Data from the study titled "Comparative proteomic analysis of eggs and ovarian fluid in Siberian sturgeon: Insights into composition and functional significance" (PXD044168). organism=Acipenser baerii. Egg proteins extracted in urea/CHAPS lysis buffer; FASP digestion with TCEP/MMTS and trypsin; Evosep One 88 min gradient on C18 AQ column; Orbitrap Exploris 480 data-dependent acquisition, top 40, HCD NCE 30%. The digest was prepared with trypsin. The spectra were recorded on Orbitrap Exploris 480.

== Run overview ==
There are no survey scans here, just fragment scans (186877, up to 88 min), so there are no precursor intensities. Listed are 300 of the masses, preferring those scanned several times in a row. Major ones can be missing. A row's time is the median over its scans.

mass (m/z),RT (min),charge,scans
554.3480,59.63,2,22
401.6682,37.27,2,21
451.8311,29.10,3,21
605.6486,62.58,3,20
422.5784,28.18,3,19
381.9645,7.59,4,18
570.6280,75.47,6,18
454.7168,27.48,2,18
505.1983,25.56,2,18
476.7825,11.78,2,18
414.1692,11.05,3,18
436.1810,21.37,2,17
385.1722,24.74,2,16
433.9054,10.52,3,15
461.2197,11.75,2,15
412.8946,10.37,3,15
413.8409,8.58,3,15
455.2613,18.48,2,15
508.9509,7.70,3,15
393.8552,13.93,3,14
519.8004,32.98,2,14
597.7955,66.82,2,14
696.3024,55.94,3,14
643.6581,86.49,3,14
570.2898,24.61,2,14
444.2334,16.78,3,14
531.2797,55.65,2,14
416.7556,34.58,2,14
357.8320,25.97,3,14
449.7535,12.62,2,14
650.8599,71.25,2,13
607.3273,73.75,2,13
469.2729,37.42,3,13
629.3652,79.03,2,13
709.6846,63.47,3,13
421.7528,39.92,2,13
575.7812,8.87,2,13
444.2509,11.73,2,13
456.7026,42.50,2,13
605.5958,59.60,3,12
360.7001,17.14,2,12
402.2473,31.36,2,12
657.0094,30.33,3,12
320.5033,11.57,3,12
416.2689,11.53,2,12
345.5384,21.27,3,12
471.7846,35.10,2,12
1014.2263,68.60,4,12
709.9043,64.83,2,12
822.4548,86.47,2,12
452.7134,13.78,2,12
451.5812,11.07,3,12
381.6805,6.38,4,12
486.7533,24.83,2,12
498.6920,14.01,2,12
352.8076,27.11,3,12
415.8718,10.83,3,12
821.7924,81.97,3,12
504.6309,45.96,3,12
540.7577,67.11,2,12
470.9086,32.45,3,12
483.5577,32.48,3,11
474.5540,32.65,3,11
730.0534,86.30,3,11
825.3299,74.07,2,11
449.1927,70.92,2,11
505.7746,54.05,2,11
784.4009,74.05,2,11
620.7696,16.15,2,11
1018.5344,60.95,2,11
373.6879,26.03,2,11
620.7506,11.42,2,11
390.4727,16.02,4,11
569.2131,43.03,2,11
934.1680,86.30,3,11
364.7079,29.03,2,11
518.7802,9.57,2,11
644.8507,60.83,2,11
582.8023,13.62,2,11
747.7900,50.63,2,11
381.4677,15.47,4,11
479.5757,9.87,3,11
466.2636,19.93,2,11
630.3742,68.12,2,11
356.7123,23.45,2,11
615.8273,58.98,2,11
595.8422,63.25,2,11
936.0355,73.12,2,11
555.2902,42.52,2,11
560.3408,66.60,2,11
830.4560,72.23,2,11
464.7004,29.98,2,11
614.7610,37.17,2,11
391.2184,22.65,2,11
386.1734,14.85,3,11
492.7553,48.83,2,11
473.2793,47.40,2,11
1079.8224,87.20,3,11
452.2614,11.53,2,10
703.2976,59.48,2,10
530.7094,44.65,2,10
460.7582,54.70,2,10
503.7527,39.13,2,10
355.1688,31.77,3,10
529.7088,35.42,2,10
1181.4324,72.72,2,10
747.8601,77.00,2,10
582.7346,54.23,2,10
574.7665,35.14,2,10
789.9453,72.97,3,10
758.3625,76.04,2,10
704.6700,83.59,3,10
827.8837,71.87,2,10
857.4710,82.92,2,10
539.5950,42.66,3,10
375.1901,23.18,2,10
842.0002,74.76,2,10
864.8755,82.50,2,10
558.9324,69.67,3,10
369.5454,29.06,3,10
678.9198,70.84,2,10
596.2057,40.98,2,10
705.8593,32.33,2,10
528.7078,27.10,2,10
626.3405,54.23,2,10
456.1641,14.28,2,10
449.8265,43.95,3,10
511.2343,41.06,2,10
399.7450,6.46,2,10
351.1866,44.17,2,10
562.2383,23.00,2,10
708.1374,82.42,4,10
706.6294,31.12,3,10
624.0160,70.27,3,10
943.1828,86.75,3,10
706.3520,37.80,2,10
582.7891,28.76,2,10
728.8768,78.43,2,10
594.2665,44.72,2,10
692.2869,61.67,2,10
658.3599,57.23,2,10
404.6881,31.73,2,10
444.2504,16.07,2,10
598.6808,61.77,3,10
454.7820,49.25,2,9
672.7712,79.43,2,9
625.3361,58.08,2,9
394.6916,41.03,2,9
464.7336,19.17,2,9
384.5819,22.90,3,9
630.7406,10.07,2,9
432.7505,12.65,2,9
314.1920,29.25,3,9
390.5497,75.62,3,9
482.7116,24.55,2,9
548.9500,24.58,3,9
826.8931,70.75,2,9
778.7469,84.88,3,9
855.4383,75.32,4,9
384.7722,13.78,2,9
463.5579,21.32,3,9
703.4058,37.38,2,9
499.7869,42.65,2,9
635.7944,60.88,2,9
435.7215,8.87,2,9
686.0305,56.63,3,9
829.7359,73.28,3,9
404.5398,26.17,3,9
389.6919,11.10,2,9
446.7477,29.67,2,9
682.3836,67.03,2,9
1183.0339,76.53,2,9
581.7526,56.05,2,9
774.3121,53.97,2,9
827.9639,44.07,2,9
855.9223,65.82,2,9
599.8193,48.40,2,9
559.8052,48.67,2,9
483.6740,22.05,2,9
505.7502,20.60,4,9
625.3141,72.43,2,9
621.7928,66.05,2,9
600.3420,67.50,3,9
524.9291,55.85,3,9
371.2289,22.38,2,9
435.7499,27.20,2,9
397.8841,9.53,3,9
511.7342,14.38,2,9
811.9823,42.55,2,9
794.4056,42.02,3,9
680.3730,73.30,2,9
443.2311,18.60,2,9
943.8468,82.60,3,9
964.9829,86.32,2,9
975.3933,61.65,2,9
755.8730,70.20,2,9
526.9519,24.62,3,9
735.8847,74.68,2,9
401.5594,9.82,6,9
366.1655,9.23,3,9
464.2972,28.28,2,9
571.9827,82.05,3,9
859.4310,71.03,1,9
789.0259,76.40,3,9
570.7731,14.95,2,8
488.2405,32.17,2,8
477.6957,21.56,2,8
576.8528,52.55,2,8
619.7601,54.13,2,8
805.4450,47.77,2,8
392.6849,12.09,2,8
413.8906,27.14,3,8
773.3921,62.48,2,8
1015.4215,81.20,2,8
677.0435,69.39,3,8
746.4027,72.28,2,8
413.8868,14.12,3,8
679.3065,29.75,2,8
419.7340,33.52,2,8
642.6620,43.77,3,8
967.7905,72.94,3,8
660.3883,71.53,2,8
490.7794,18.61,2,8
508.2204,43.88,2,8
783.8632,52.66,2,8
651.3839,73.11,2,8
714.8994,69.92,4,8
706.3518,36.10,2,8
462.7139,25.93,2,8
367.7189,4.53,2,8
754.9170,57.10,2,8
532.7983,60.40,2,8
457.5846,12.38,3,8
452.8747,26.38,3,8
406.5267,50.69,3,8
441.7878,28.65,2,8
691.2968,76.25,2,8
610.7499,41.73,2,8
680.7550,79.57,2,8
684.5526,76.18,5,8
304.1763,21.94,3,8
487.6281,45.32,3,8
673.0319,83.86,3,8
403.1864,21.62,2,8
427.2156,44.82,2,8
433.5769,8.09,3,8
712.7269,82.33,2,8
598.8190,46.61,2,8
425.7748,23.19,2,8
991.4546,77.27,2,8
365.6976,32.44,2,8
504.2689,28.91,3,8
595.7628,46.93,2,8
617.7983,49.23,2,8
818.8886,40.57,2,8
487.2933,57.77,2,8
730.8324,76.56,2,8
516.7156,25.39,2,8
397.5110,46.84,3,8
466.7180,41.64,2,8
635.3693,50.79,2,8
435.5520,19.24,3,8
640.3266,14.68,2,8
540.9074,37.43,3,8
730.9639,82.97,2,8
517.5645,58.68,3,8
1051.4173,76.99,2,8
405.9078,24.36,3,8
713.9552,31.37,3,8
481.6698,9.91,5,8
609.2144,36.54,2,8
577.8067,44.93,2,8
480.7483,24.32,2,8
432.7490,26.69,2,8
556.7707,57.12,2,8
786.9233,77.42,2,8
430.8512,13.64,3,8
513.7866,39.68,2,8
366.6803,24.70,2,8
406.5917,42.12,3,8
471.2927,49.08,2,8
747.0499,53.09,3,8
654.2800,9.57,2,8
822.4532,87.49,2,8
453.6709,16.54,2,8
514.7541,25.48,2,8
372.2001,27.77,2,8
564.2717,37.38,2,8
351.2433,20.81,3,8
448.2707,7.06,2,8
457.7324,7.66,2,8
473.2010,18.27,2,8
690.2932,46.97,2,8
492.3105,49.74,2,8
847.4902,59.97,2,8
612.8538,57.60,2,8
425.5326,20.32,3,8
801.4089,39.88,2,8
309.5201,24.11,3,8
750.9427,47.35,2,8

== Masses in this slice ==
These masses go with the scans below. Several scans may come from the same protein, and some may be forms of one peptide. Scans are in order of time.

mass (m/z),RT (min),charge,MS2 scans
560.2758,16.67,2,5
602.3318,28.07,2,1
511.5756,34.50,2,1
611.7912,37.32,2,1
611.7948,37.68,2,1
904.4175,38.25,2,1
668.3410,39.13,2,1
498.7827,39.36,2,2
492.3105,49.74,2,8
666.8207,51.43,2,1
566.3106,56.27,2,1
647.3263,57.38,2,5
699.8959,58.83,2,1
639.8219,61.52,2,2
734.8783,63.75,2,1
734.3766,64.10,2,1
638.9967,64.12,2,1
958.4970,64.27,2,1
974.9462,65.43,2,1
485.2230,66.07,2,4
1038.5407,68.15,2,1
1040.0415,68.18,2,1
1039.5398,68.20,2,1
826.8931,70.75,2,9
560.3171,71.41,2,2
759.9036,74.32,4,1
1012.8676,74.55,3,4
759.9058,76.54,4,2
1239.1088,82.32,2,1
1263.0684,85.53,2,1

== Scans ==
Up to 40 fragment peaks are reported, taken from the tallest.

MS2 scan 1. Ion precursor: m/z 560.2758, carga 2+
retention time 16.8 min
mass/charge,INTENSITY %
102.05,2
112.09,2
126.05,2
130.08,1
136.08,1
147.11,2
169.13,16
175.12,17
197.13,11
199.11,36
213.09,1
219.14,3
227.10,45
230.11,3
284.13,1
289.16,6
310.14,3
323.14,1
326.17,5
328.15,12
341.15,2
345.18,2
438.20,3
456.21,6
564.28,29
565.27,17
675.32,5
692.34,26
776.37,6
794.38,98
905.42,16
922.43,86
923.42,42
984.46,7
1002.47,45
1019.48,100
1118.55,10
Assignments: nothing assigned
Possible peptides: no peptide assigned

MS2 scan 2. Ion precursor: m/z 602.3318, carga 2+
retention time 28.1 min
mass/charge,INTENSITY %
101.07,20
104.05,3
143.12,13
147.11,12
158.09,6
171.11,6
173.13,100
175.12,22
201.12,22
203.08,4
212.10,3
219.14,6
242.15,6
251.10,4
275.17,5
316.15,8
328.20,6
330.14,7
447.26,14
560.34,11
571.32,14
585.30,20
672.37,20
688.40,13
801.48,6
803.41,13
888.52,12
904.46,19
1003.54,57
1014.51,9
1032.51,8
Assignments:
147.11 → y1+
275.17 → y2+
447.26 → y4+
560.34 → y5+
688.40 → y6+
801.48 → y7+
888.52 → y8+
1003.54 → y9+
201.12 → b2+
316.15 → b3+
328.20 → y3-H2O+
173.13 → a2+
242.15 → int. LQ
101.07 → Imm-Q
Possible peptides:
1) TVDSLQLTAQK - 99%
Source protein: Peroxiredoxin-6 (EOD39_13395, A0A662YP60, Acipenser ruthenus)

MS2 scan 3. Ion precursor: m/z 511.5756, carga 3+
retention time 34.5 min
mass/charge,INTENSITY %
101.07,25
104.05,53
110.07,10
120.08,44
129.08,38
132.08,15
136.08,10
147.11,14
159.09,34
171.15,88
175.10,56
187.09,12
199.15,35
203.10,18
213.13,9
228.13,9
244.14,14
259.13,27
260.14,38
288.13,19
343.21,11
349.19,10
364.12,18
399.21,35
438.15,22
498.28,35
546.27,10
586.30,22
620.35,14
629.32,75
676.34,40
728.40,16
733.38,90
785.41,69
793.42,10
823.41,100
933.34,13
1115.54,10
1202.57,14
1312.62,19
Assignments:
399.21 → y3+
498.28 → y4+
629.32 → y5+
785.41 → y7+
1115.54 → y10+
1202.57 → y11+
1312.62 → y12-H2O+
101.07 → Imm-Q
104.05 → Imm-M
110.07 → Imm-H
159.09 → Imm-W
Possible peptides:
1) MAQSSGWGVMVSHR - 99%
Source protein: a variant or close relative of phosphopyruvate hydratase (A4ZDY5, Acipenser baerii)

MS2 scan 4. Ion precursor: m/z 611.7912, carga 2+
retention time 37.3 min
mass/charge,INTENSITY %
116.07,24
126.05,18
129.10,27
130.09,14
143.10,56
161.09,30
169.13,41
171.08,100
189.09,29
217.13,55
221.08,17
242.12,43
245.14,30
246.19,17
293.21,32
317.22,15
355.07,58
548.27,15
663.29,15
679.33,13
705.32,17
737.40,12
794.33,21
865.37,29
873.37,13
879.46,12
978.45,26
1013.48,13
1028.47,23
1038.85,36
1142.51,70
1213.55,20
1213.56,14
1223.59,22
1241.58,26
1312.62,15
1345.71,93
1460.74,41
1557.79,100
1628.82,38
Assignments:
548.27 → y5+
663.29 → y6+
794.33 → y7+
865.37 → y8+
978.45 → y9+
245.14 → b2+
130.09 → y1-NH3+
Possible peptides:
1) LMLAMDGTENK - 90%
Source protein: a variant or close relative of phosphopyruvate hydratase (A4ZDY5, Acipenser baerii)

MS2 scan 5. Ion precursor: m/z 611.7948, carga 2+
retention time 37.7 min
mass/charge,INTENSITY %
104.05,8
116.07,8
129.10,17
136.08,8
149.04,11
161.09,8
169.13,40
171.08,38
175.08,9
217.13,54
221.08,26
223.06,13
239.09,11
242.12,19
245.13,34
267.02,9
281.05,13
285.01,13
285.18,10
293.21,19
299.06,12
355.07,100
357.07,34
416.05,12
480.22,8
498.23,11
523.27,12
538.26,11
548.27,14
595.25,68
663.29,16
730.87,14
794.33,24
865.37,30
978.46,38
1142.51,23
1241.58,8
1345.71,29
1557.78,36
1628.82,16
The same precursor as scan 4 and at about the same time. Shared peaks include that scan's b2+, y5+, y6+, y7+, y8+ and y9+.
Assignments:
548.27 → y5+
663.29 → y6+
794.33 → y7+
865.37 → y8+
978.46 → y9+
245.13 → b2+
217.13 → a2+
104.05 → Imm-M
Possible peptides:
1) LMLAMDGTENK - 99%
Source protein: a variant or close relative of phosphopyruvate hydratase (A4ZDY5, Acipenser baerii)

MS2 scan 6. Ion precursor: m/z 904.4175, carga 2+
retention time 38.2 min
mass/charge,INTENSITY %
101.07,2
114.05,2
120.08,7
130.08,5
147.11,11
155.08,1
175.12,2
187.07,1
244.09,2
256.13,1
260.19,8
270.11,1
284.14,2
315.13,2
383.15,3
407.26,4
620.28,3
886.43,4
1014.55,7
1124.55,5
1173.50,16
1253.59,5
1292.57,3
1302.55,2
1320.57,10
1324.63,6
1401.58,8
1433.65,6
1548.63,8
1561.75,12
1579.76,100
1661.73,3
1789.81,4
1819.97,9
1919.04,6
Assignments:
147.11 → y1+
407.26 → y3+
1124.55 → y9+
1253.59 → y10+
1324.63 → y11+
1579.76 → y14+
114.05 → b1+
383.15 → b4+
1401.58 → b13+
1548.63 → b14+
1661.73 → b15+
130.08 → y1-NH3+
1561.75 → y14-H2O+
155.08 → int. PG
256.13 → int. PGT
270.11 → int. DPG
120.08 → Imm-F
Possible peptides:
1) (ac)-ADPGTAETSRDEEFLK - 99%
Source protein: Adenylosuccinate lyase (EOD39_21649, A0A444US38, Acipenser ruthenus)

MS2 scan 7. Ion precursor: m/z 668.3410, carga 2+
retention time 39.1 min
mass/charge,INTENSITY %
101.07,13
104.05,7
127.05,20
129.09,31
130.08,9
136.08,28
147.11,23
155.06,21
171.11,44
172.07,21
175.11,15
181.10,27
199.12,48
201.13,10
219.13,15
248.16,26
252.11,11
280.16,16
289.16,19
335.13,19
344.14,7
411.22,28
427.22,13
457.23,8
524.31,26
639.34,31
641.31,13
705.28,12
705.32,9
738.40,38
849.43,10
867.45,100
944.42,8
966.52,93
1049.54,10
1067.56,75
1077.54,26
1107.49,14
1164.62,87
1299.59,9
Assignments:
248.16 → y2+
411.22 → y3+
524.31 → y4+
639.34 → y5+
738.40 → y6+
867.45 → y7+
966.52 → y8+
1067.56 → y9+
1164.62 → y10+
172.07 → b2+
849.43 → y7-H2O+
1049.54 → y9-H2O+
344.14 → int. EVD
427.22 → int. PTVE
457.23 → int. EVDL
136.08 → Imm-Y
Possible peptides:
1) GNPTVEVDLYTK - 99%
Source protein: a variant or close relative of phosphopyruvate hydratase (A4ZDY5, Acipenser baerii)

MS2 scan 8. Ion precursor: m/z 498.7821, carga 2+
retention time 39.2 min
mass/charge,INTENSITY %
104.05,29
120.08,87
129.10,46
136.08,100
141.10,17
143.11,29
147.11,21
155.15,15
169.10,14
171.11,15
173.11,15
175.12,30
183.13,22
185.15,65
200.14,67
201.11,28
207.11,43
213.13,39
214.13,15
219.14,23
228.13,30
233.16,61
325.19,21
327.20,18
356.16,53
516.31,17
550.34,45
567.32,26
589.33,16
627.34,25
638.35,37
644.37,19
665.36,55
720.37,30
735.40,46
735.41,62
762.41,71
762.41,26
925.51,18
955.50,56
Assignments:
147.11 → y1+
567.32 → y5+
638.35 → y6+
735.40 → y7+
233.16 → a2+
228.13 → int. AGV
325.19 → int. PAGV
120.08 → Imm-F
136.08 → Imm-Y
Possible peptides:
1) LFPAGVYTK with an M+1 precursor - 75%
Source protein: Peroxiredoxin-6 (EOD39_13395, A0A662YP60, Acipenser ruthenus), if the peptide is right

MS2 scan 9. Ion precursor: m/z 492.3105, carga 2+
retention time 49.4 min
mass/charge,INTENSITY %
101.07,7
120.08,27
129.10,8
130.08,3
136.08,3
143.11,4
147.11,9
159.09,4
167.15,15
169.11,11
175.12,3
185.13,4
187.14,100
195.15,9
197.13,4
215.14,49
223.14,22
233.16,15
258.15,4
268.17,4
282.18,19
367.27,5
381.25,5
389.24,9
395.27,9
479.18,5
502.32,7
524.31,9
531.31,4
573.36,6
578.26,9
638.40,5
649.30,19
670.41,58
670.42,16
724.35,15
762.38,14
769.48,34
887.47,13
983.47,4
Assignments:
147.11 → y1+
389.24 → y3+
502.32 → y4+
573.36 → y5+
670.41 → y6+
769.48 → y7+
215.14 → b2+
129.10 → y1-H2O+
258.15 → y2-H2O+
197.13 → b2-H2O+
187.14 → a2+
268.17 → int. VPA
282.18 → int. PAL
381.25 → int. IVPA
395.27 → int. PALL
524.31 → int. PALLE
Possible peptides:
1) TIVPALLEK - 99%
Source protein: phosphopyruvate hydratase (A4ZDY5, Acipenser baerii)

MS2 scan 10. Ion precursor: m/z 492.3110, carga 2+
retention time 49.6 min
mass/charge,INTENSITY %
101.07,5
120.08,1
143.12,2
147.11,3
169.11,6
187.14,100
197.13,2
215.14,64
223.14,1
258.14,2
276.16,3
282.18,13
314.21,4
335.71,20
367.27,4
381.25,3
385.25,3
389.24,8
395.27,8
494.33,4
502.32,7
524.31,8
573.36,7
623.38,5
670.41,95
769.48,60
Same precursor as scan 9 and at about the same time. Shared peaks include that scan's b2+, y1+, y3+, y4+, y5+, y6+ and y7+.
Assignments:
147.11 → y1+
276.16 → y2+
389.24 → y3+
502.32 → y4+
573.36 → y5+
670.41 → y6+
335.71 → y6++
769.48 → y7+
385.25 → y7++
215.14 → b2+
314.21 → b3+
258.14 → y2-H2O+
197.13 → b2-H2O+
187.14 → a2+
282.18 → int. PAL
381.25 → int. IVPA
395.27 → int. PALL
524.31 → int. PALLE
Possible peptides:
1) TIVPALLEK - 99%
Source protein: phosphopyruvate hydratase (A4ZDY5, Acipenser baerii)

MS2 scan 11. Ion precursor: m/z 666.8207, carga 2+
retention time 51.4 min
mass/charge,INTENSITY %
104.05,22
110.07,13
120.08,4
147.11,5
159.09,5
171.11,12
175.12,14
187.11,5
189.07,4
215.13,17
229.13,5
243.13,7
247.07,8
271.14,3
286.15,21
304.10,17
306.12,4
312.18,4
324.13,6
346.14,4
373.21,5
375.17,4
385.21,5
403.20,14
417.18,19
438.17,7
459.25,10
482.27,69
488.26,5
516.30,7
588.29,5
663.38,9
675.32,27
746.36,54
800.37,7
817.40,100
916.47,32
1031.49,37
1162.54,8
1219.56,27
Assignments:
175.12 → y1+
312.18 → y2+
459.25 → y3+
588.29 → y4+
675.32 → y5+
746.36 → y6+
817.40 → y7+
916.47 → y8+
1031.49 → y9+
1162.54 → y10+
1219.56 → y11+
171.11 → b2+
417.18 → b4+
800.37 → y7-NH3+
189.07 → int. GM
247.07 → int. MD
304.10 → int. GMD
346.14 → int. MDV
104.05 → Imm-M
110.07 → Imm-H
120.08 → Imm-F
Possible peptides:
1) IGMDVAASEFHR - 99%
Source protein: phosphopyruvate hydratase (A4ZDY5, Acipenser baerii)

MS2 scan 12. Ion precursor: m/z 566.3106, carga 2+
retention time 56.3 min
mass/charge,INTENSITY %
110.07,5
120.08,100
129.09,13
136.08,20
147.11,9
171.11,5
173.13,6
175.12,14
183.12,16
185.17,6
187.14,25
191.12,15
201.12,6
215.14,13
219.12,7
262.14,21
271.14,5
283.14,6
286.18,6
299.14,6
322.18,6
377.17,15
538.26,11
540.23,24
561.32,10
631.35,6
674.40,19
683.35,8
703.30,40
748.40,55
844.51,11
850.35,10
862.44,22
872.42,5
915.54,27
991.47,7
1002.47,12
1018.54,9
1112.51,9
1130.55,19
Assignments:
175.12 → y1+
322.18 → y2+
538.26 → y4+
748.40 → y6+
862.44 → y7+
1018.54 → y9+
171.11 → b2+
271.14 → int. GVN
120.08 → Imm-F
Possible peptides:
1) LGVNPLSEFR - 95%
Source protein: E3 ubiquitin-protein ligase RNF217 (EOD39_2378, A0A444U1U2, Acipenser ruthenus)

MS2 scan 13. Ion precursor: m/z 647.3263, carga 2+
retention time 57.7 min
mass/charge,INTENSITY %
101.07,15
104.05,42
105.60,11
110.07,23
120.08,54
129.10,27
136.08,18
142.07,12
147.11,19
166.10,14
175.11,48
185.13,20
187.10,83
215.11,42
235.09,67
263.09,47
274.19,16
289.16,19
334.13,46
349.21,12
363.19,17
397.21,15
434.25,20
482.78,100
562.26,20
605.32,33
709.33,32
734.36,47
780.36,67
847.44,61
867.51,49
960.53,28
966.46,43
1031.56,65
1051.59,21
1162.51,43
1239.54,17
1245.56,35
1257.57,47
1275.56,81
Assignments:
147.11 → y1+
363.19 → y3+
605.32 → y5+
734.36 → y6+
847.44 → y7+
960.53 → y8+
1031.56 → y9+
263.09 → b2+
334.13 → b3+
129.10 → y1-H2O+
235.09 → a2+
104.05 → Imm-M
Possible peptides:
1) MMALIEIESEK - 99%
Source protein: Actin-like protein 6A (EOD39_1925, A0A444U5U0, Acipenser ruthenus)

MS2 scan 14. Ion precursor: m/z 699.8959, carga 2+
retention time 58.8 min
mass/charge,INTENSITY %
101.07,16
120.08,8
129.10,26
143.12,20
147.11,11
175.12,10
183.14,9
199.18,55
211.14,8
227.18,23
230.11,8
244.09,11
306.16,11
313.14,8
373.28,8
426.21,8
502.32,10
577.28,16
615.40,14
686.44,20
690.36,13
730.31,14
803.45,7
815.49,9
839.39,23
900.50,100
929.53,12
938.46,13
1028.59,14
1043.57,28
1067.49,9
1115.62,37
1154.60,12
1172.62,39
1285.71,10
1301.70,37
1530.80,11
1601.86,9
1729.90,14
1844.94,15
Assignments:
373.28 → y3+
502.32 → y4+
686.44 → y6+
815.49 → y7+
929.53 → y8+
1043.57 → y9+
1172.62 → y10+
1285.71 → y11+
227.18 → b2+
1154.60 → y10-H2O+
Possible peptides:
1) ILENNEALELLK - 99%
Source protein: phosphopyruvate hydratase (A4ZDY5, Acipenser baerii)

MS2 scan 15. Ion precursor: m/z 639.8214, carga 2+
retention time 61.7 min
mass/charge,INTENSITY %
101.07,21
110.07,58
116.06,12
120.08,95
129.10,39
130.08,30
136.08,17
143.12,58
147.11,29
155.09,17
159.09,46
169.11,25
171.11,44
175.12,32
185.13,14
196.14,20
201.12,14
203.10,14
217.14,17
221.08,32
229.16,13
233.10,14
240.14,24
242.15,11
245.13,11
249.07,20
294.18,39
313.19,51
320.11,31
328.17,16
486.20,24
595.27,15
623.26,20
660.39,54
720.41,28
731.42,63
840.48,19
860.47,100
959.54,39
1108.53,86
Assignments:
175.12 → y1+
660.39 → y6+
731.42 → y7+
860.47 → y8+
959.54 → y9+
1108.53 → y10+
171.11 → b2+
320.11 → b3+
143.12 → a2+
Possible peptides:
1) AVC(mmts)VEAGMIALR - 99%
Source protein: 26S proteasome regulatory subunit 6A-B (psmc3-a, A0AAD8D639, Acipenser oxyrinchus)

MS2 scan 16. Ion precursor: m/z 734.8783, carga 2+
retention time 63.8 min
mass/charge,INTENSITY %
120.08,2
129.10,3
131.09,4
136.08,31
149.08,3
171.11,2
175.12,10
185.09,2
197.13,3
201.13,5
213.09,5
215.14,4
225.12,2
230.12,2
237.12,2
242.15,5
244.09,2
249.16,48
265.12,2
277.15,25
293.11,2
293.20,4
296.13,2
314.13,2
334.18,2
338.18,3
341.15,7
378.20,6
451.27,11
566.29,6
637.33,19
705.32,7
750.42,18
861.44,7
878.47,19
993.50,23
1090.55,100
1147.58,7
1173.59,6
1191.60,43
Assignments:
175.12 → y1+
338.18 → y2+
451.27 → y3+
566.29 → y4+
637.33 → y5+
750.42 → y6+
878.47 → y7+
993.50 → y8+
1090.55 → y9+
1191.60 → y10+
277.15 → b2+
378.20 → b3+
861.44 → y7-NH3+
1173.59 → y10-H2O+
249.16 → a2+
197.13 → int. IT-H2O
215.14 → int. IT
242.15 → int. QL
244.09 → int. DQ
296.13 → int. TPD-H2O
314.13 → int. TPD
341.15 → int. PDQ
136.08 → Imm-Y
Possible peptides:
1) YITPDQLADLYR with an M+1 precursor - 99%
Source protein: a variant or close relative of phosphopyruvate hydratase (A4ZDY5, Acipenser baerii)

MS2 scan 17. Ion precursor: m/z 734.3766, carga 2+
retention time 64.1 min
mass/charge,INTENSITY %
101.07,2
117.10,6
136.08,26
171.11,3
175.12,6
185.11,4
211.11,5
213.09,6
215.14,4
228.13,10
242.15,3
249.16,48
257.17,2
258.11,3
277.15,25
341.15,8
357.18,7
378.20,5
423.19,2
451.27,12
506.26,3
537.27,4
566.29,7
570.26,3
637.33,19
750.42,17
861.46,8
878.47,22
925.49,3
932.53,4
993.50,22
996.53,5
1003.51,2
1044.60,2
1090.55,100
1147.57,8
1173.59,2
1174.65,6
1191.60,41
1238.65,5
Assignments:
175.12 → y1+
451.27 → y3+
566.29 → y4+
637.33 → y5+
750.42 → y6+
878.47 → y7+
993.50 → y8+
1090.55 → y9+
1191.60 → y10+
277.15 → b2+
378.20 → b3+
537.27 → y9-NH3++
1173.59 → y10-H2O+
249.16 → a2+
213.09 → int. PD
215.14 → int. IT
242.15 → int. QL
341.15 → int. PDQ
357.18 → int. DQL
101.07 → Imm-Q
136.08 → Imm-Y
Possible peptides:
1) YITPDQLADLYR - 99%
Source protein: a variant or close relative of phosphopyruvate hydratase (A4ZDY5, Acipenser baerii)

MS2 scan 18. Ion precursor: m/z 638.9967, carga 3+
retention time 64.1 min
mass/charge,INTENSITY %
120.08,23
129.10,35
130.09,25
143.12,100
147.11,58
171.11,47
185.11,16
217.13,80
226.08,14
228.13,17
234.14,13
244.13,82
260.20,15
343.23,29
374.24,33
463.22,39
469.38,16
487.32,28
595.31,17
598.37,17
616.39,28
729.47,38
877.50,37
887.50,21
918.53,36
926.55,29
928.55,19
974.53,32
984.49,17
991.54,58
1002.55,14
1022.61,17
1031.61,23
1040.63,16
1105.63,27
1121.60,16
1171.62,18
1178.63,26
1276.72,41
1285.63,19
Assignments:
147.11 → y1+
234.14 → y2+
984.49 → y8+
1285.63 → y11+
217.13 → a2+
Possible peptides:
1) MIALSIDSVQDHLAWSK with an M+1 precursor - 55%
Source protein: Peroxiredoxin-6 (EOD39_13395, A0A662YP60, Acipenser ruthenus), if the peptide is right

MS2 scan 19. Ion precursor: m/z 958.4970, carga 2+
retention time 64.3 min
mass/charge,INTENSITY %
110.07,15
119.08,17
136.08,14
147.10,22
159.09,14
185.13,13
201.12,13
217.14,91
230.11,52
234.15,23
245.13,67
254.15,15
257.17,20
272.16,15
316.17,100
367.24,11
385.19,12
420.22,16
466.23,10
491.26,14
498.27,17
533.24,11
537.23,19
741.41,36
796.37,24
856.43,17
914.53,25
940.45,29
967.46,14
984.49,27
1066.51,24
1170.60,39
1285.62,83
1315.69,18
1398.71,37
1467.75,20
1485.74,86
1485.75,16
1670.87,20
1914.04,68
Assignments:
234.15 → y2+
420.22 → y3+
491.26 → y4+
741.41 → y6+
856.43 → y7+
984.49 → y8+
1170.60 → y10+
1285.62 → y11+
1398.71 → y12+
1485.74 → y13+
245.13 → b2+
316.17 → b3+
967.46 → y8-NH3+
1467.75 → y13-H2O+
498.27 → b5-H2O+
217.14 → a2+
185.13 → int. IA
201.12 → int. LS
254.15 → int. ALS-H2O
272.16 → int. ALS
110.07 → Imm-H
159.09 → Imm-W
Possible peptides:
1) MIALSIDSVQDHLAWSK with an M+2 precursor - 99%
Source protein: Peroxiredoxin-6 (EOD39_13395, A0A662YP60, Acipenser ruthenus)

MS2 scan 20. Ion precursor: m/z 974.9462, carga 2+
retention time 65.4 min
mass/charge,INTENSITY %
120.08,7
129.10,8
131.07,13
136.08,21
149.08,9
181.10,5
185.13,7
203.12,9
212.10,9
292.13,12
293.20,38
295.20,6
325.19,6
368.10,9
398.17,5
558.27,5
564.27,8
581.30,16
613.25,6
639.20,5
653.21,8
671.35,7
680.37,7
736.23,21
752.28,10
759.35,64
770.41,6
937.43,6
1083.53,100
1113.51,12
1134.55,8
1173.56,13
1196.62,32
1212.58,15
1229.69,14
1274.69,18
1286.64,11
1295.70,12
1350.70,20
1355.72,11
Assignments:
759.35 → y7+
1083.53 → y10+
1196.62 → y11+
653.21 → b6+
752.28 → b7+
325.19 → int. LPN
Possible peptides:
1) LGDSC(mmts)MVLPNIPEDEAAK with an M+1 precursor - 60%
Source protein: Peroxiredoxin-6 (EOD39_13395, A0A662YP60, Acipenser ruthenus), if the peptide is right

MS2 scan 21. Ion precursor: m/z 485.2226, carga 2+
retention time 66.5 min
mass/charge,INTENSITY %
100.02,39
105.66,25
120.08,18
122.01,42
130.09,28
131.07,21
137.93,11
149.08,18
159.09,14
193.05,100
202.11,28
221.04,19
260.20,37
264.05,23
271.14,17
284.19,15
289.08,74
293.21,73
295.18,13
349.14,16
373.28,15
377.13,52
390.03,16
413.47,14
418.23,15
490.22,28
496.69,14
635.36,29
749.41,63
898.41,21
Assignments:
260.20 → y2+
373.28 → y3+
635.36 → y5+
749.41 → y6+
898.41 → y7+
221.04 → b2+
130.09 → y1-NH3+
193.05 → a2+
377.13 → int. NC(mmts)L
490.22 → int. NC(mmts)LL
Possible peptides:
1) AC(mmts)NC(mmts)LLLK - 99%
Source protein: phosphopyruvate hydratase (A4ZDY5, Acipenser baerii)

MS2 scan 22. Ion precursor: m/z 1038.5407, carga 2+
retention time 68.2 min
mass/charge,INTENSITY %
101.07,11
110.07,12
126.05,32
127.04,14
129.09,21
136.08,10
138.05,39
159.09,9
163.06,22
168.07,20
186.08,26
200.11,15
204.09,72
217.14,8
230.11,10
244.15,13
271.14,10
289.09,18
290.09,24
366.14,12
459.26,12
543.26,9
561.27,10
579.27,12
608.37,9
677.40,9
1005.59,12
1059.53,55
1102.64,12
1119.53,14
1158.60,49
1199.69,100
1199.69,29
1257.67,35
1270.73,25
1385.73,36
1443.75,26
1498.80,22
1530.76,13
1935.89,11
Assignments:
459.26 → y4+
1059.53 → y10+
1158.60 → y11+
1257.67 → y12+
1385.73 → y13+
1498.80 → y14+
101.07 → Imm-Q
Possible peptides:
1) FTGN(deam)VGIQVVGDDLTVTNPK with an M+1 precursor - 75%
2) FTGNVGIQVVGDDLTVTNPK with an M+2 precursor - 15%
A deamidated peptide is hard to tell from a heavier isotope of the unmodified one.
Source protein: a variant or close relative of phosphopyruvate hydratase (A4ZDY5, Acipenser baerii)

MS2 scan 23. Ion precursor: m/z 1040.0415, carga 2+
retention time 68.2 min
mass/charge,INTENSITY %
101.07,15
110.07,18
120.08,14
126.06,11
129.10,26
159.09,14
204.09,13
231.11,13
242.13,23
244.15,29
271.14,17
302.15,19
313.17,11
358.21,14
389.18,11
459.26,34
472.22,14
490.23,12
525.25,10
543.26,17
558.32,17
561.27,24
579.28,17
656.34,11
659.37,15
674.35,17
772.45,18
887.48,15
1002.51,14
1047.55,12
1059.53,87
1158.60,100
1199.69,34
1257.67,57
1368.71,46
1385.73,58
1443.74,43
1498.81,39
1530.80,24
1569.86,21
Assignments:
358.21 → y3+
459.26 → y4+
558.32 → y5+
659.37 → y6+
772.45 → y7+
887.48 → y8+
1002.51 → y9+
1059.53 → y10+
1158.60 → y11+
1257.67 → y12+
1385.73 → y13+
1498.81 → y14+
1569.86 → y15+
579.28 → b6+
1368.71 → y13-NH3+
231.11 → b2-H2O+
302.15 → b3-H2O+
389.18 → b4-H2O+
490.23 → b5-H2O+
561.27 → b6-H2O+
674.35 → b7-H2O+
101.07 → Imm-Q
120.08 → Imm-F
Possible peptides:
1) FTASTAIQVVGDDLTVTNPK with an M+2 precursor - 99%
Source protein: a variant or close relative of phosphopyruvate hydratase (A4ZDY5, Acipenser baerii)

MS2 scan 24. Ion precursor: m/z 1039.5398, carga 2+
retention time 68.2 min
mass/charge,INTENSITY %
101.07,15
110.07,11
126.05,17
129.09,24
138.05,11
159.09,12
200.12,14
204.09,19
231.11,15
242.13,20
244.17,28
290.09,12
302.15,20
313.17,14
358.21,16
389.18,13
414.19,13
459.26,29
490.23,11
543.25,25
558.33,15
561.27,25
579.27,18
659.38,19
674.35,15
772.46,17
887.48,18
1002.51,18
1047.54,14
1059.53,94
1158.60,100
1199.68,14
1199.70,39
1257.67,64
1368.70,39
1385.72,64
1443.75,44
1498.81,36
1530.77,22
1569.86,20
Assignments:
244.17 → y2+
358.21 → y3+
459.26 → y4+
558.33 → y5+
659.38 → y6+
772.46 → y7+
887.48 → y8+
1002.51 → y9+
1059.53 → y10+
1158.60 → y11+
1257.67 → y12+
1385.72 → y13+
1498.81 → y14+
1569.86 → y15+
579.27 → b6+
1368.70 → y13-NH3+
231.11 → b2-H2O+
302.15 → b3-H2O+
389.18 → b4-H2O+
490.23 → b5-H2O+
561.27 → b6-H2O+
674.35 → b7-H2O+
101.07 → Imm-Q
Possible peptides:
1) FTASTAIQVVGDDLTVTNPK with an M+1 precursor - 99%
Source protein: a variant or close relative of phosphopyruvate hydratase (A4ZDY5, Acipenser baerii)

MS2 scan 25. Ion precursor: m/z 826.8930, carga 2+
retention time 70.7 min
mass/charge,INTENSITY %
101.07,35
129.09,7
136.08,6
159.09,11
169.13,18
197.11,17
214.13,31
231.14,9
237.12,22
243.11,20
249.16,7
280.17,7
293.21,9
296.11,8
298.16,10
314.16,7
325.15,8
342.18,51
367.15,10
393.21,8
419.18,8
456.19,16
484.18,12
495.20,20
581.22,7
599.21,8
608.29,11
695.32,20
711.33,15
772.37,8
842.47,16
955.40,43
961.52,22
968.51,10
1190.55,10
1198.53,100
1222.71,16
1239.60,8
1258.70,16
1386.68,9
Assignments:
296.11 → y2+
367.15 → y3+
495.20 → y4+
608.29 → y5+
695.32 → y6+
955.40 → y8+
1198.53 → y11+
342.18 → b3+
711.33 → y13-H2O++
325.15 → b3-NH3+
243.11 → int. NQ
101.07 → Imm-Q
Possible peptides:
1) VNQIGSVMESIQAC(mmts)K - 99%
Source protein: phosphopyruvate hydratase (A4ZDY5, Acipenser baerii)

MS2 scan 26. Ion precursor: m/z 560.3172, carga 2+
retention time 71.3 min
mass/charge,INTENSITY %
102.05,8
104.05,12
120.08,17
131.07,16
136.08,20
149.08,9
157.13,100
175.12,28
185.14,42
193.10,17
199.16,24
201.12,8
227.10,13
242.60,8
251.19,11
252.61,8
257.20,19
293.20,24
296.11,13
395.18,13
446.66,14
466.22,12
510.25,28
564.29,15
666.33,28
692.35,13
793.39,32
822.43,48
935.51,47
Assignments:
296.11 → y2+
395.18 → y3+
466.22 → y4+
666.33 → y6+
822.43 → y8+
935.51 → y9+
157.13 → a2+
201.12 → int. SL
Possible peptides:
1) AILGVSLAVC(mmts)K - 99%
Source protein: phosphopyruvate hydratase (A4ZDY5, Acipenser baerii)

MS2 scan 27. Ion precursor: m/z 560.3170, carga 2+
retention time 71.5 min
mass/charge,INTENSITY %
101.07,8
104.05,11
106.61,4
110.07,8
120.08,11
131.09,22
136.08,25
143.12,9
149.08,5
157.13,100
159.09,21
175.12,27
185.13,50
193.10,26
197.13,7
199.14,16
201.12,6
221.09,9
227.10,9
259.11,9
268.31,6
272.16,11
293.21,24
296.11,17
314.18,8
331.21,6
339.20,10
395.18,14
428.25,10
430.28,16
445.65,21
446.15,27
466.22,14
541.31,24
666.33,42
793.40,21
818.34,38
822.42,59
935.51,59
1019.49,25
The same precursor as scan 26 and at about the same time. The peaks in common include scan 26's y2+, y3+, y4+, y6+, y8+ and y9+.
Assignments:
296.11 → y2+
395.18 → y3+
466.22 → y4+
666.33 → y6+
822.42 → y8+
935.51 → y9+
185.13 → b2+
157.13 → a2+
201.12 → int. SL
272.16 → int. SLA
Possible peptides:
1) AILGVSLAVC(mmts)K - 99%
Source protein: phosphopyruvate hydratase (A4ZDY5, Acipenser baerii)

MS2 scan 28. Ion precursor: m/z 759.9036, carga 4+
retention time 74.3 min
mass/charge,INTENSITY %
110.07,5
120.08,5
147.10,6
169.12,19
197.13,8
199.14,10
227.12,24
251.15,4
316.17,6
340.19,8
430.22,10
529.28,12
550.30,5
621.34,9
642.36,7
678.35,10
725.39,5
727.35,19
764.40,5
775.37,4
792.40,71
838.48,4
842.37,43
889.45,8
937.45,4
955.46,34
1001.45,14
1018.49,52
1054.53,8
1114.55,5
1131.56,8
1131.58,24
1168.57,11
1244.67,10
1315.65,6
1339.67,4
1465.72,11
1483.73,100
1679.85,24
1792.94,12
Assignments:
727.35 → y8+
842.37 → y9+
955.46 → y10+
1054.53 → y11+
1168.57 → y12+
1315.65 → y13+
1483.73 → y15+
1679.85 → y17+
1792.94 → y18+
251.15 → b2+
550.30 → b5+
621.34 → b6+
678.35 → b7+
792.40 → b8+
889.45 → b9+
1018.49 → b10+
1131.58 → b11+
1244.67 → b12+
937.45 → y10-H2O+
1465.72 → y15-H2O+
775.37 → b8-NH3+
1114.55 → b11-NH3+
764.40 → a8+
197.13 → int. PV
316.17 → int. PAF
340.19 → int. PEL
529.28 → int. PAFNV
642.36 → int. PAFNVI
110.07 → Imm-H
120.08 → Imm-F
Possible peptides:
1) HIADLAGNPELILPVPAFNVIN(deam)GGSHAGNK - 99%
Source protein: phosphopyruvate hydratase (A4ZDY5, Acipenser baerii)

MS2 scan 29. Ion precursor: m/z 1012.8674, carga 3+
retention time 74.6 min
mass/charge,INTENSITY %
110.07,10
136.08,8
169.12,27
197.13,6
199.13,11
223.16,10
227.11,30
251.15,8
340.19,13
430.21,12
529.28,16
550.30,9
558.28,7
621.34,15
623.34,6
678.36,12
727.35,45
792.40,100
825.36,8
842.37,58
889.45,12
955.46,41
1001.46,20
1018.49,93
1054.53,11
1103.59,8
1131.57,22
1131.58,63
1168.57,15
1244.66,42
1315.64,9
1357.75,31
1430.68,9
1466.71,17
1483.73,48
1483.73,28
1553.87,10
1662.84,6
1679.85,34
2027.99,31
Same neutral mass as scan 28, at another charge and at about the same time. Shared peaks include scan 28's y8+, y9+, y10+, y11+, y12+, y13+, y15+ and y17+.
Assignments:
727.35 → y8+
842.37 → y9+
955.46 → y10+
1054.53 → y11+
1168.57 → y12+
1315.64 → y13+
1483.73 → y15+
1679.85 → y17+
251.15 → b2+
550.30 → b5+
621.34 → b6+
678.36 → b7+
792.40 → b8+
889.45 → b9+
1018.49 → b10+
1131.58 → b11+
1244.66 → b12+
1357.75 → b13+
1553.87 → b15+
825.36 → y9-NH3+
1466.71 → y15-NH3+
223.16 → a2+
1103.59 → a11+
197.13 → int. PV
340.19 → int. PEL
430.21 → int. PAFN
529.28 → int. PAFNV
110.07 → Imm-H
Possible peptides:
1) HIADLAGNPELILPVPAFNVIN(deam)GGSHAGNK - 98%
Source protein: phosphopyruvate hydratase (A4ZDY5, Acipenser baerii)

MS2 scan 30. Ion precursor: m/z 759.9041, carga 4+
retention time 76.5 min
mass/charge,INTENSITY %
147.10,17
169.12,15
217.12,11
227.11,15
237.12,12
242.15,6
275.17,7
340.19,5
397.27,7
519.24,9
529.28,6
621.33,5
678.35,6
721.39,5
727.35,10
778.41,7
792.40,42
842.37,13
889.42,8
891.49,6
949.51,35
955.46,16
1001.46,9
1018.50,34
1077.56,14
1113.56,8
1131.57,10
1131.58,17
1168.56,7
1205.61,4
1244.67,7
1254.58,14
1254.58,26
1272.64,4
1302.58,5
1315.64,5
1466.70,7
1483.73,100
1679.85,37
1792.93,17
Same precursor as scan 28, but 2 min later. Recurring here: scan 28's y8+, y9+, y10+, y12+, y13+, y15+, y17+ and y18+.
Assignments:
727.35 → y8+
842.37 → y9+
955.46 → y10+
1168.56 → y12+
1315.64 → y13+
1483.73 → y15+
1679.85 → y17+
1792.93 → y18+
621.33 → b6+
678.35 → b7+
792.40 → b8+
1018.50 → b10+
1131.58 → b11+
1244.67 → b12+
1466.70 → y15-NH3+
1001.46 → b10-NH3+
1113.56 → b11-H2O+
242.15 → int. LAG
340.19 → int. PEL
529.28 → int. PAFNV
Possible peptides:
1) HIADLAGNPELILPVPAFNVIN(deam)GGSHAGNK - 90%
Source protein: phosphopyruvate hydratase (A4ZDY5, Acipenser baerii)

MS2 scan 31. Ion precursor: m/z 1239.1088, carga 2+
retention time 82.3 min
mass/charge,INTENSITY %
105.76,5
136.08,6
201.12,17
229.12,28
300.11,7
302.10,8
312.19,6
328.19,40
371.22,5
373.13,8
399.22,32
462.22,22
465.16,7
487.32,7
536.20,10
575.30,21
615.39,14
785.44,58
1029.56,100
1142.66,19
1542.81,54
Assignments:
462.22 → y4+
575.30 → y5+
785.44 → y7+
1029.56 → y9+
1142.66 → y10+
1542.81 → y14+
229.12 → b2+
328.19 → b3+
399.22 → b4+
201.12 → a2+
302.10 → int. N(deam)GE
312.19 → int. TLP
136.08 → Imm-Y
Possible peptides:
1) DIVAYN(deam)GEAPDSTLPFPIIADEK with an M+1 precursor - 90%
Source protein: Peroxiredoxin-6 (EOD39_13395, A0A662YP60, Acipenser ruthenus)

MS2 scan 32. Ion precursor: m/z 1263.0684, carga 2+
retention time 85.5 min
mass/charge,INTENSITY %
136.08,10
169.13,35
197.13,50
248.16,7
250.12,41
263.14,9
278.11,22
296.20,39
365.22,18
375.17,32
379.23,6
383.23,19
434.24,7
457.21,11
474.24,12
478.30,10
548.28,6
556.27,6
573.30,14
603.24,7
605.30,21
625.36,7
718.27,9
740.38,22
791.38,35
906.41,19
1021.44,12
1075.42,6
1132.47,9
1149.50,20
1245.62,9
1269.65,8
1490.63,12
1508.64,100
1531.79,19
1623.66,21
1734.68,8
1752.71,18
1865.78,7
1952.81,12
Assignments:
248.16 → y2+
434.24 → y3+
548.28 → y4+
605.30 → y5+
791.38 → y6+
906.41 → y7+
1021.44 → y8+
1149.50 → y9+
1508.64 → y12+
1623.66 → y13+
1752.71 → y14+
1865.78 → y15+
1952.81 → y16+
278.11 → b2+
375.17 → b3+
474.24 → b4+
573.30 → b5+
1132.47 → y9-NH3+
1490.63 → y12-H2O+
1734.68 → y14-H2O+
457.21 → b4-NH3+
556.27 → b5-NH3+
250.12 → a2+
169.13 → int. PV-CO
197.13 → int. PV
296.20 → int. PVV
383.23 → int. PVVS
603.24 → int. PFDQD
718.27 → int. PFDQDD
136.08 → Imm-Y
Possible peptides:
1) NYPVVSIEDPFDQDDWGNWTK - 99%
Source protein: phosphopyruvate hydratase (A4ZDY5, Acipenser baerii)

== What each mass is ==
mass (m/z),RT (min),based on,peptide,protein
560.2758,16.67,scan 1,unknown,-
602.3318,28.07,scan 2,TVDSLQLTAQK,Peroxiredoxin-6 (A0A662YP60)
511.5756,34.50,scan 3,MAQSSGWGVMVSHR,a variant or close relative of phosphopyruvate hydratase (A4ZDY5)
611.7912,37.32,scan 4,LMLAMDGTENK,a variant or close relative of phosphopyruvate hydratase (A4ZDY5)
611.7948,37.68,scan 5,LMLAMDGTENK,a variant or close relative of phosphopyruvate hydratase (A4ZDY5)
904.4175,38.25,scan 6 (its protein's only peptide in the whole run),(ac)-ADPGTAETSRDEEFLK,Adenylosuccinate lyase (A0A444US38) (rests on one peptide)
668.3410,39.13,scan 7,GNPTVEVDLYTK,a variant or close relative of phosphopyruvate hydratase (A4ZDY5)
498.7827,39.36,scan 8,LFPAGVYTK with an M+1 precursor (uncertain),"Peroxiredoxin-6 (A0A662YP60), if the peptide is right"
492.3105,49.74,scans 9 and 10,TIVPALLEK,phosphopyruvate hydratase (A4ZDY5)
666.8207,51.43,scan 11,IGMDVAASEFHR,phosphopyruvate hydratase (A4ZDY5)
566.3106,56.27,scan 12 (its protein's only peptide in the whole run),LGVNPLSEFR,E3 ubiquitin-protein ligase RNF217 (A0A444U1U2) (rests on one peptide)
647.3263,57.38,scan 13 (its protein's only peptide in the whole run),MMALIEIESEK,Actin-like protein 6A (A0A444U5U0) (rests on one peptide)
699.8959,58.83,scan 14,ILENNEALELLK,phosphopyruvate hydratase (A4ZDY5)
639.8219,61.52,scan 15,AVC(mmts)VEAGMIALR,psmc3-a
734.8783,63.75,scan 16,YITPDQLADLYR with an M+1 precursor,a variant or close relative of phosphopyruvate hydratase (A4ZDY5)
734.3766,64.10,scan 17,YITPDQLADLYR,a variant or close relative of phosphopyruvate hydratase (A4ZDY5)
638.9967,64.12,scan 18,MIALSIDSVQDHLAWSK with an M+1 precursor (uncertain),"Peroxiredoxin-6 (A0A662YP60), if the peptide is right"
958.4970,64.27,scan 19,MIALSIDSVQDHLAWSK with an M+2 precursor,Peroxiredoxin-6 (A0A662YP60)
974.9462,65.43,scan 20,LGDSC(mmts)MVLPNIPEDEAAK with an M+1 precursor (uncertain),"Peroxiredoxin-6 (A0A662YP60), if the peptide is right"
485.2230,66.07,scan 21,AC(mmts)NC(mmts)LLLK,phosphopyruvate hydratase (A4ZDY5)
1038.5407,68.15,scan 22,FTGN(deam)VGIQVVGDDLTVTNPK with an M+1 precursor (uncertain),a variant or close relative of phosphopyruvate hydratase (A4ZDY5)
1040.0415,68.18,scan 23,FTASTAIQVVGDDLTVTNPK with an M+2 precursor,a variant or close relative of phosphopyruvate hydratase (A4ZDY5)
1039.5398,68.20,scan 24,FTASTAIQVVGDDLTVTNPK with an M+1 precursor,a variant or close relative of phosphopyruvate hydratase (A4ZDY5)
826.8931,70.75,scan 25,VNQIGSVMESIQAC(mmts)K,phosphopyruvate hydratase (A4ZDY5)
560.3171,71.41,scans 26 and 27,AILGVSLAVC(mmts)K,phosphopyruvate hydratase (A4ZDY5)
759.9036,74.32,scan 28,HIADLAGNPELILPVPAFNVIN(deam)GGSHAGNK,phosphopyruvate hydratase (A4ZDY5)
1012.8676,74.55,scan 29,HIADLAGNPELILPVPAFNVIN(deam)GGSHAGNK,phosphopyruvate hydratase (A4ZDY5)
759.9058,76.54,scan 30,HIADLAGNPELILPVPAFNVIN(deam)GGSHAGNK,phosphopyruvate hydratase (A4ZDY5)
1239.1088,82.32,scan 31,DIVAYN(deam)GEAPDSTLPFPIIADEK with an M+1 precursor,Peroxiredoxin-6 (A0A662YP60)
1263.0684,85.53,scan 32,NYPVVSIEDPFDQDDWGNWTK,phosphopyruvate hydratase (A4ZDY5)

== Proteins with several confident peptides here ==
- Scans 2, 19 and 31: 3 peptides of Peroxiredoxin-6 (EOD39_13395, A0A662YP60, Acipenser ruthenus). These scans cover residues 73-112 and 168-178 of its 229 residues. Scans 8, 18 and 20 may belong here too.
- Scans 3, 4, 5, 7, 9, 10, 11, 14, 16, 17, 21, 22, 23, 24, 25, 26, 27, 28, 29, 30 and 32: 14 peptides of phosphopyruvate hydratase (A4ZDY5, Acipenser baerii) or of its close relatives.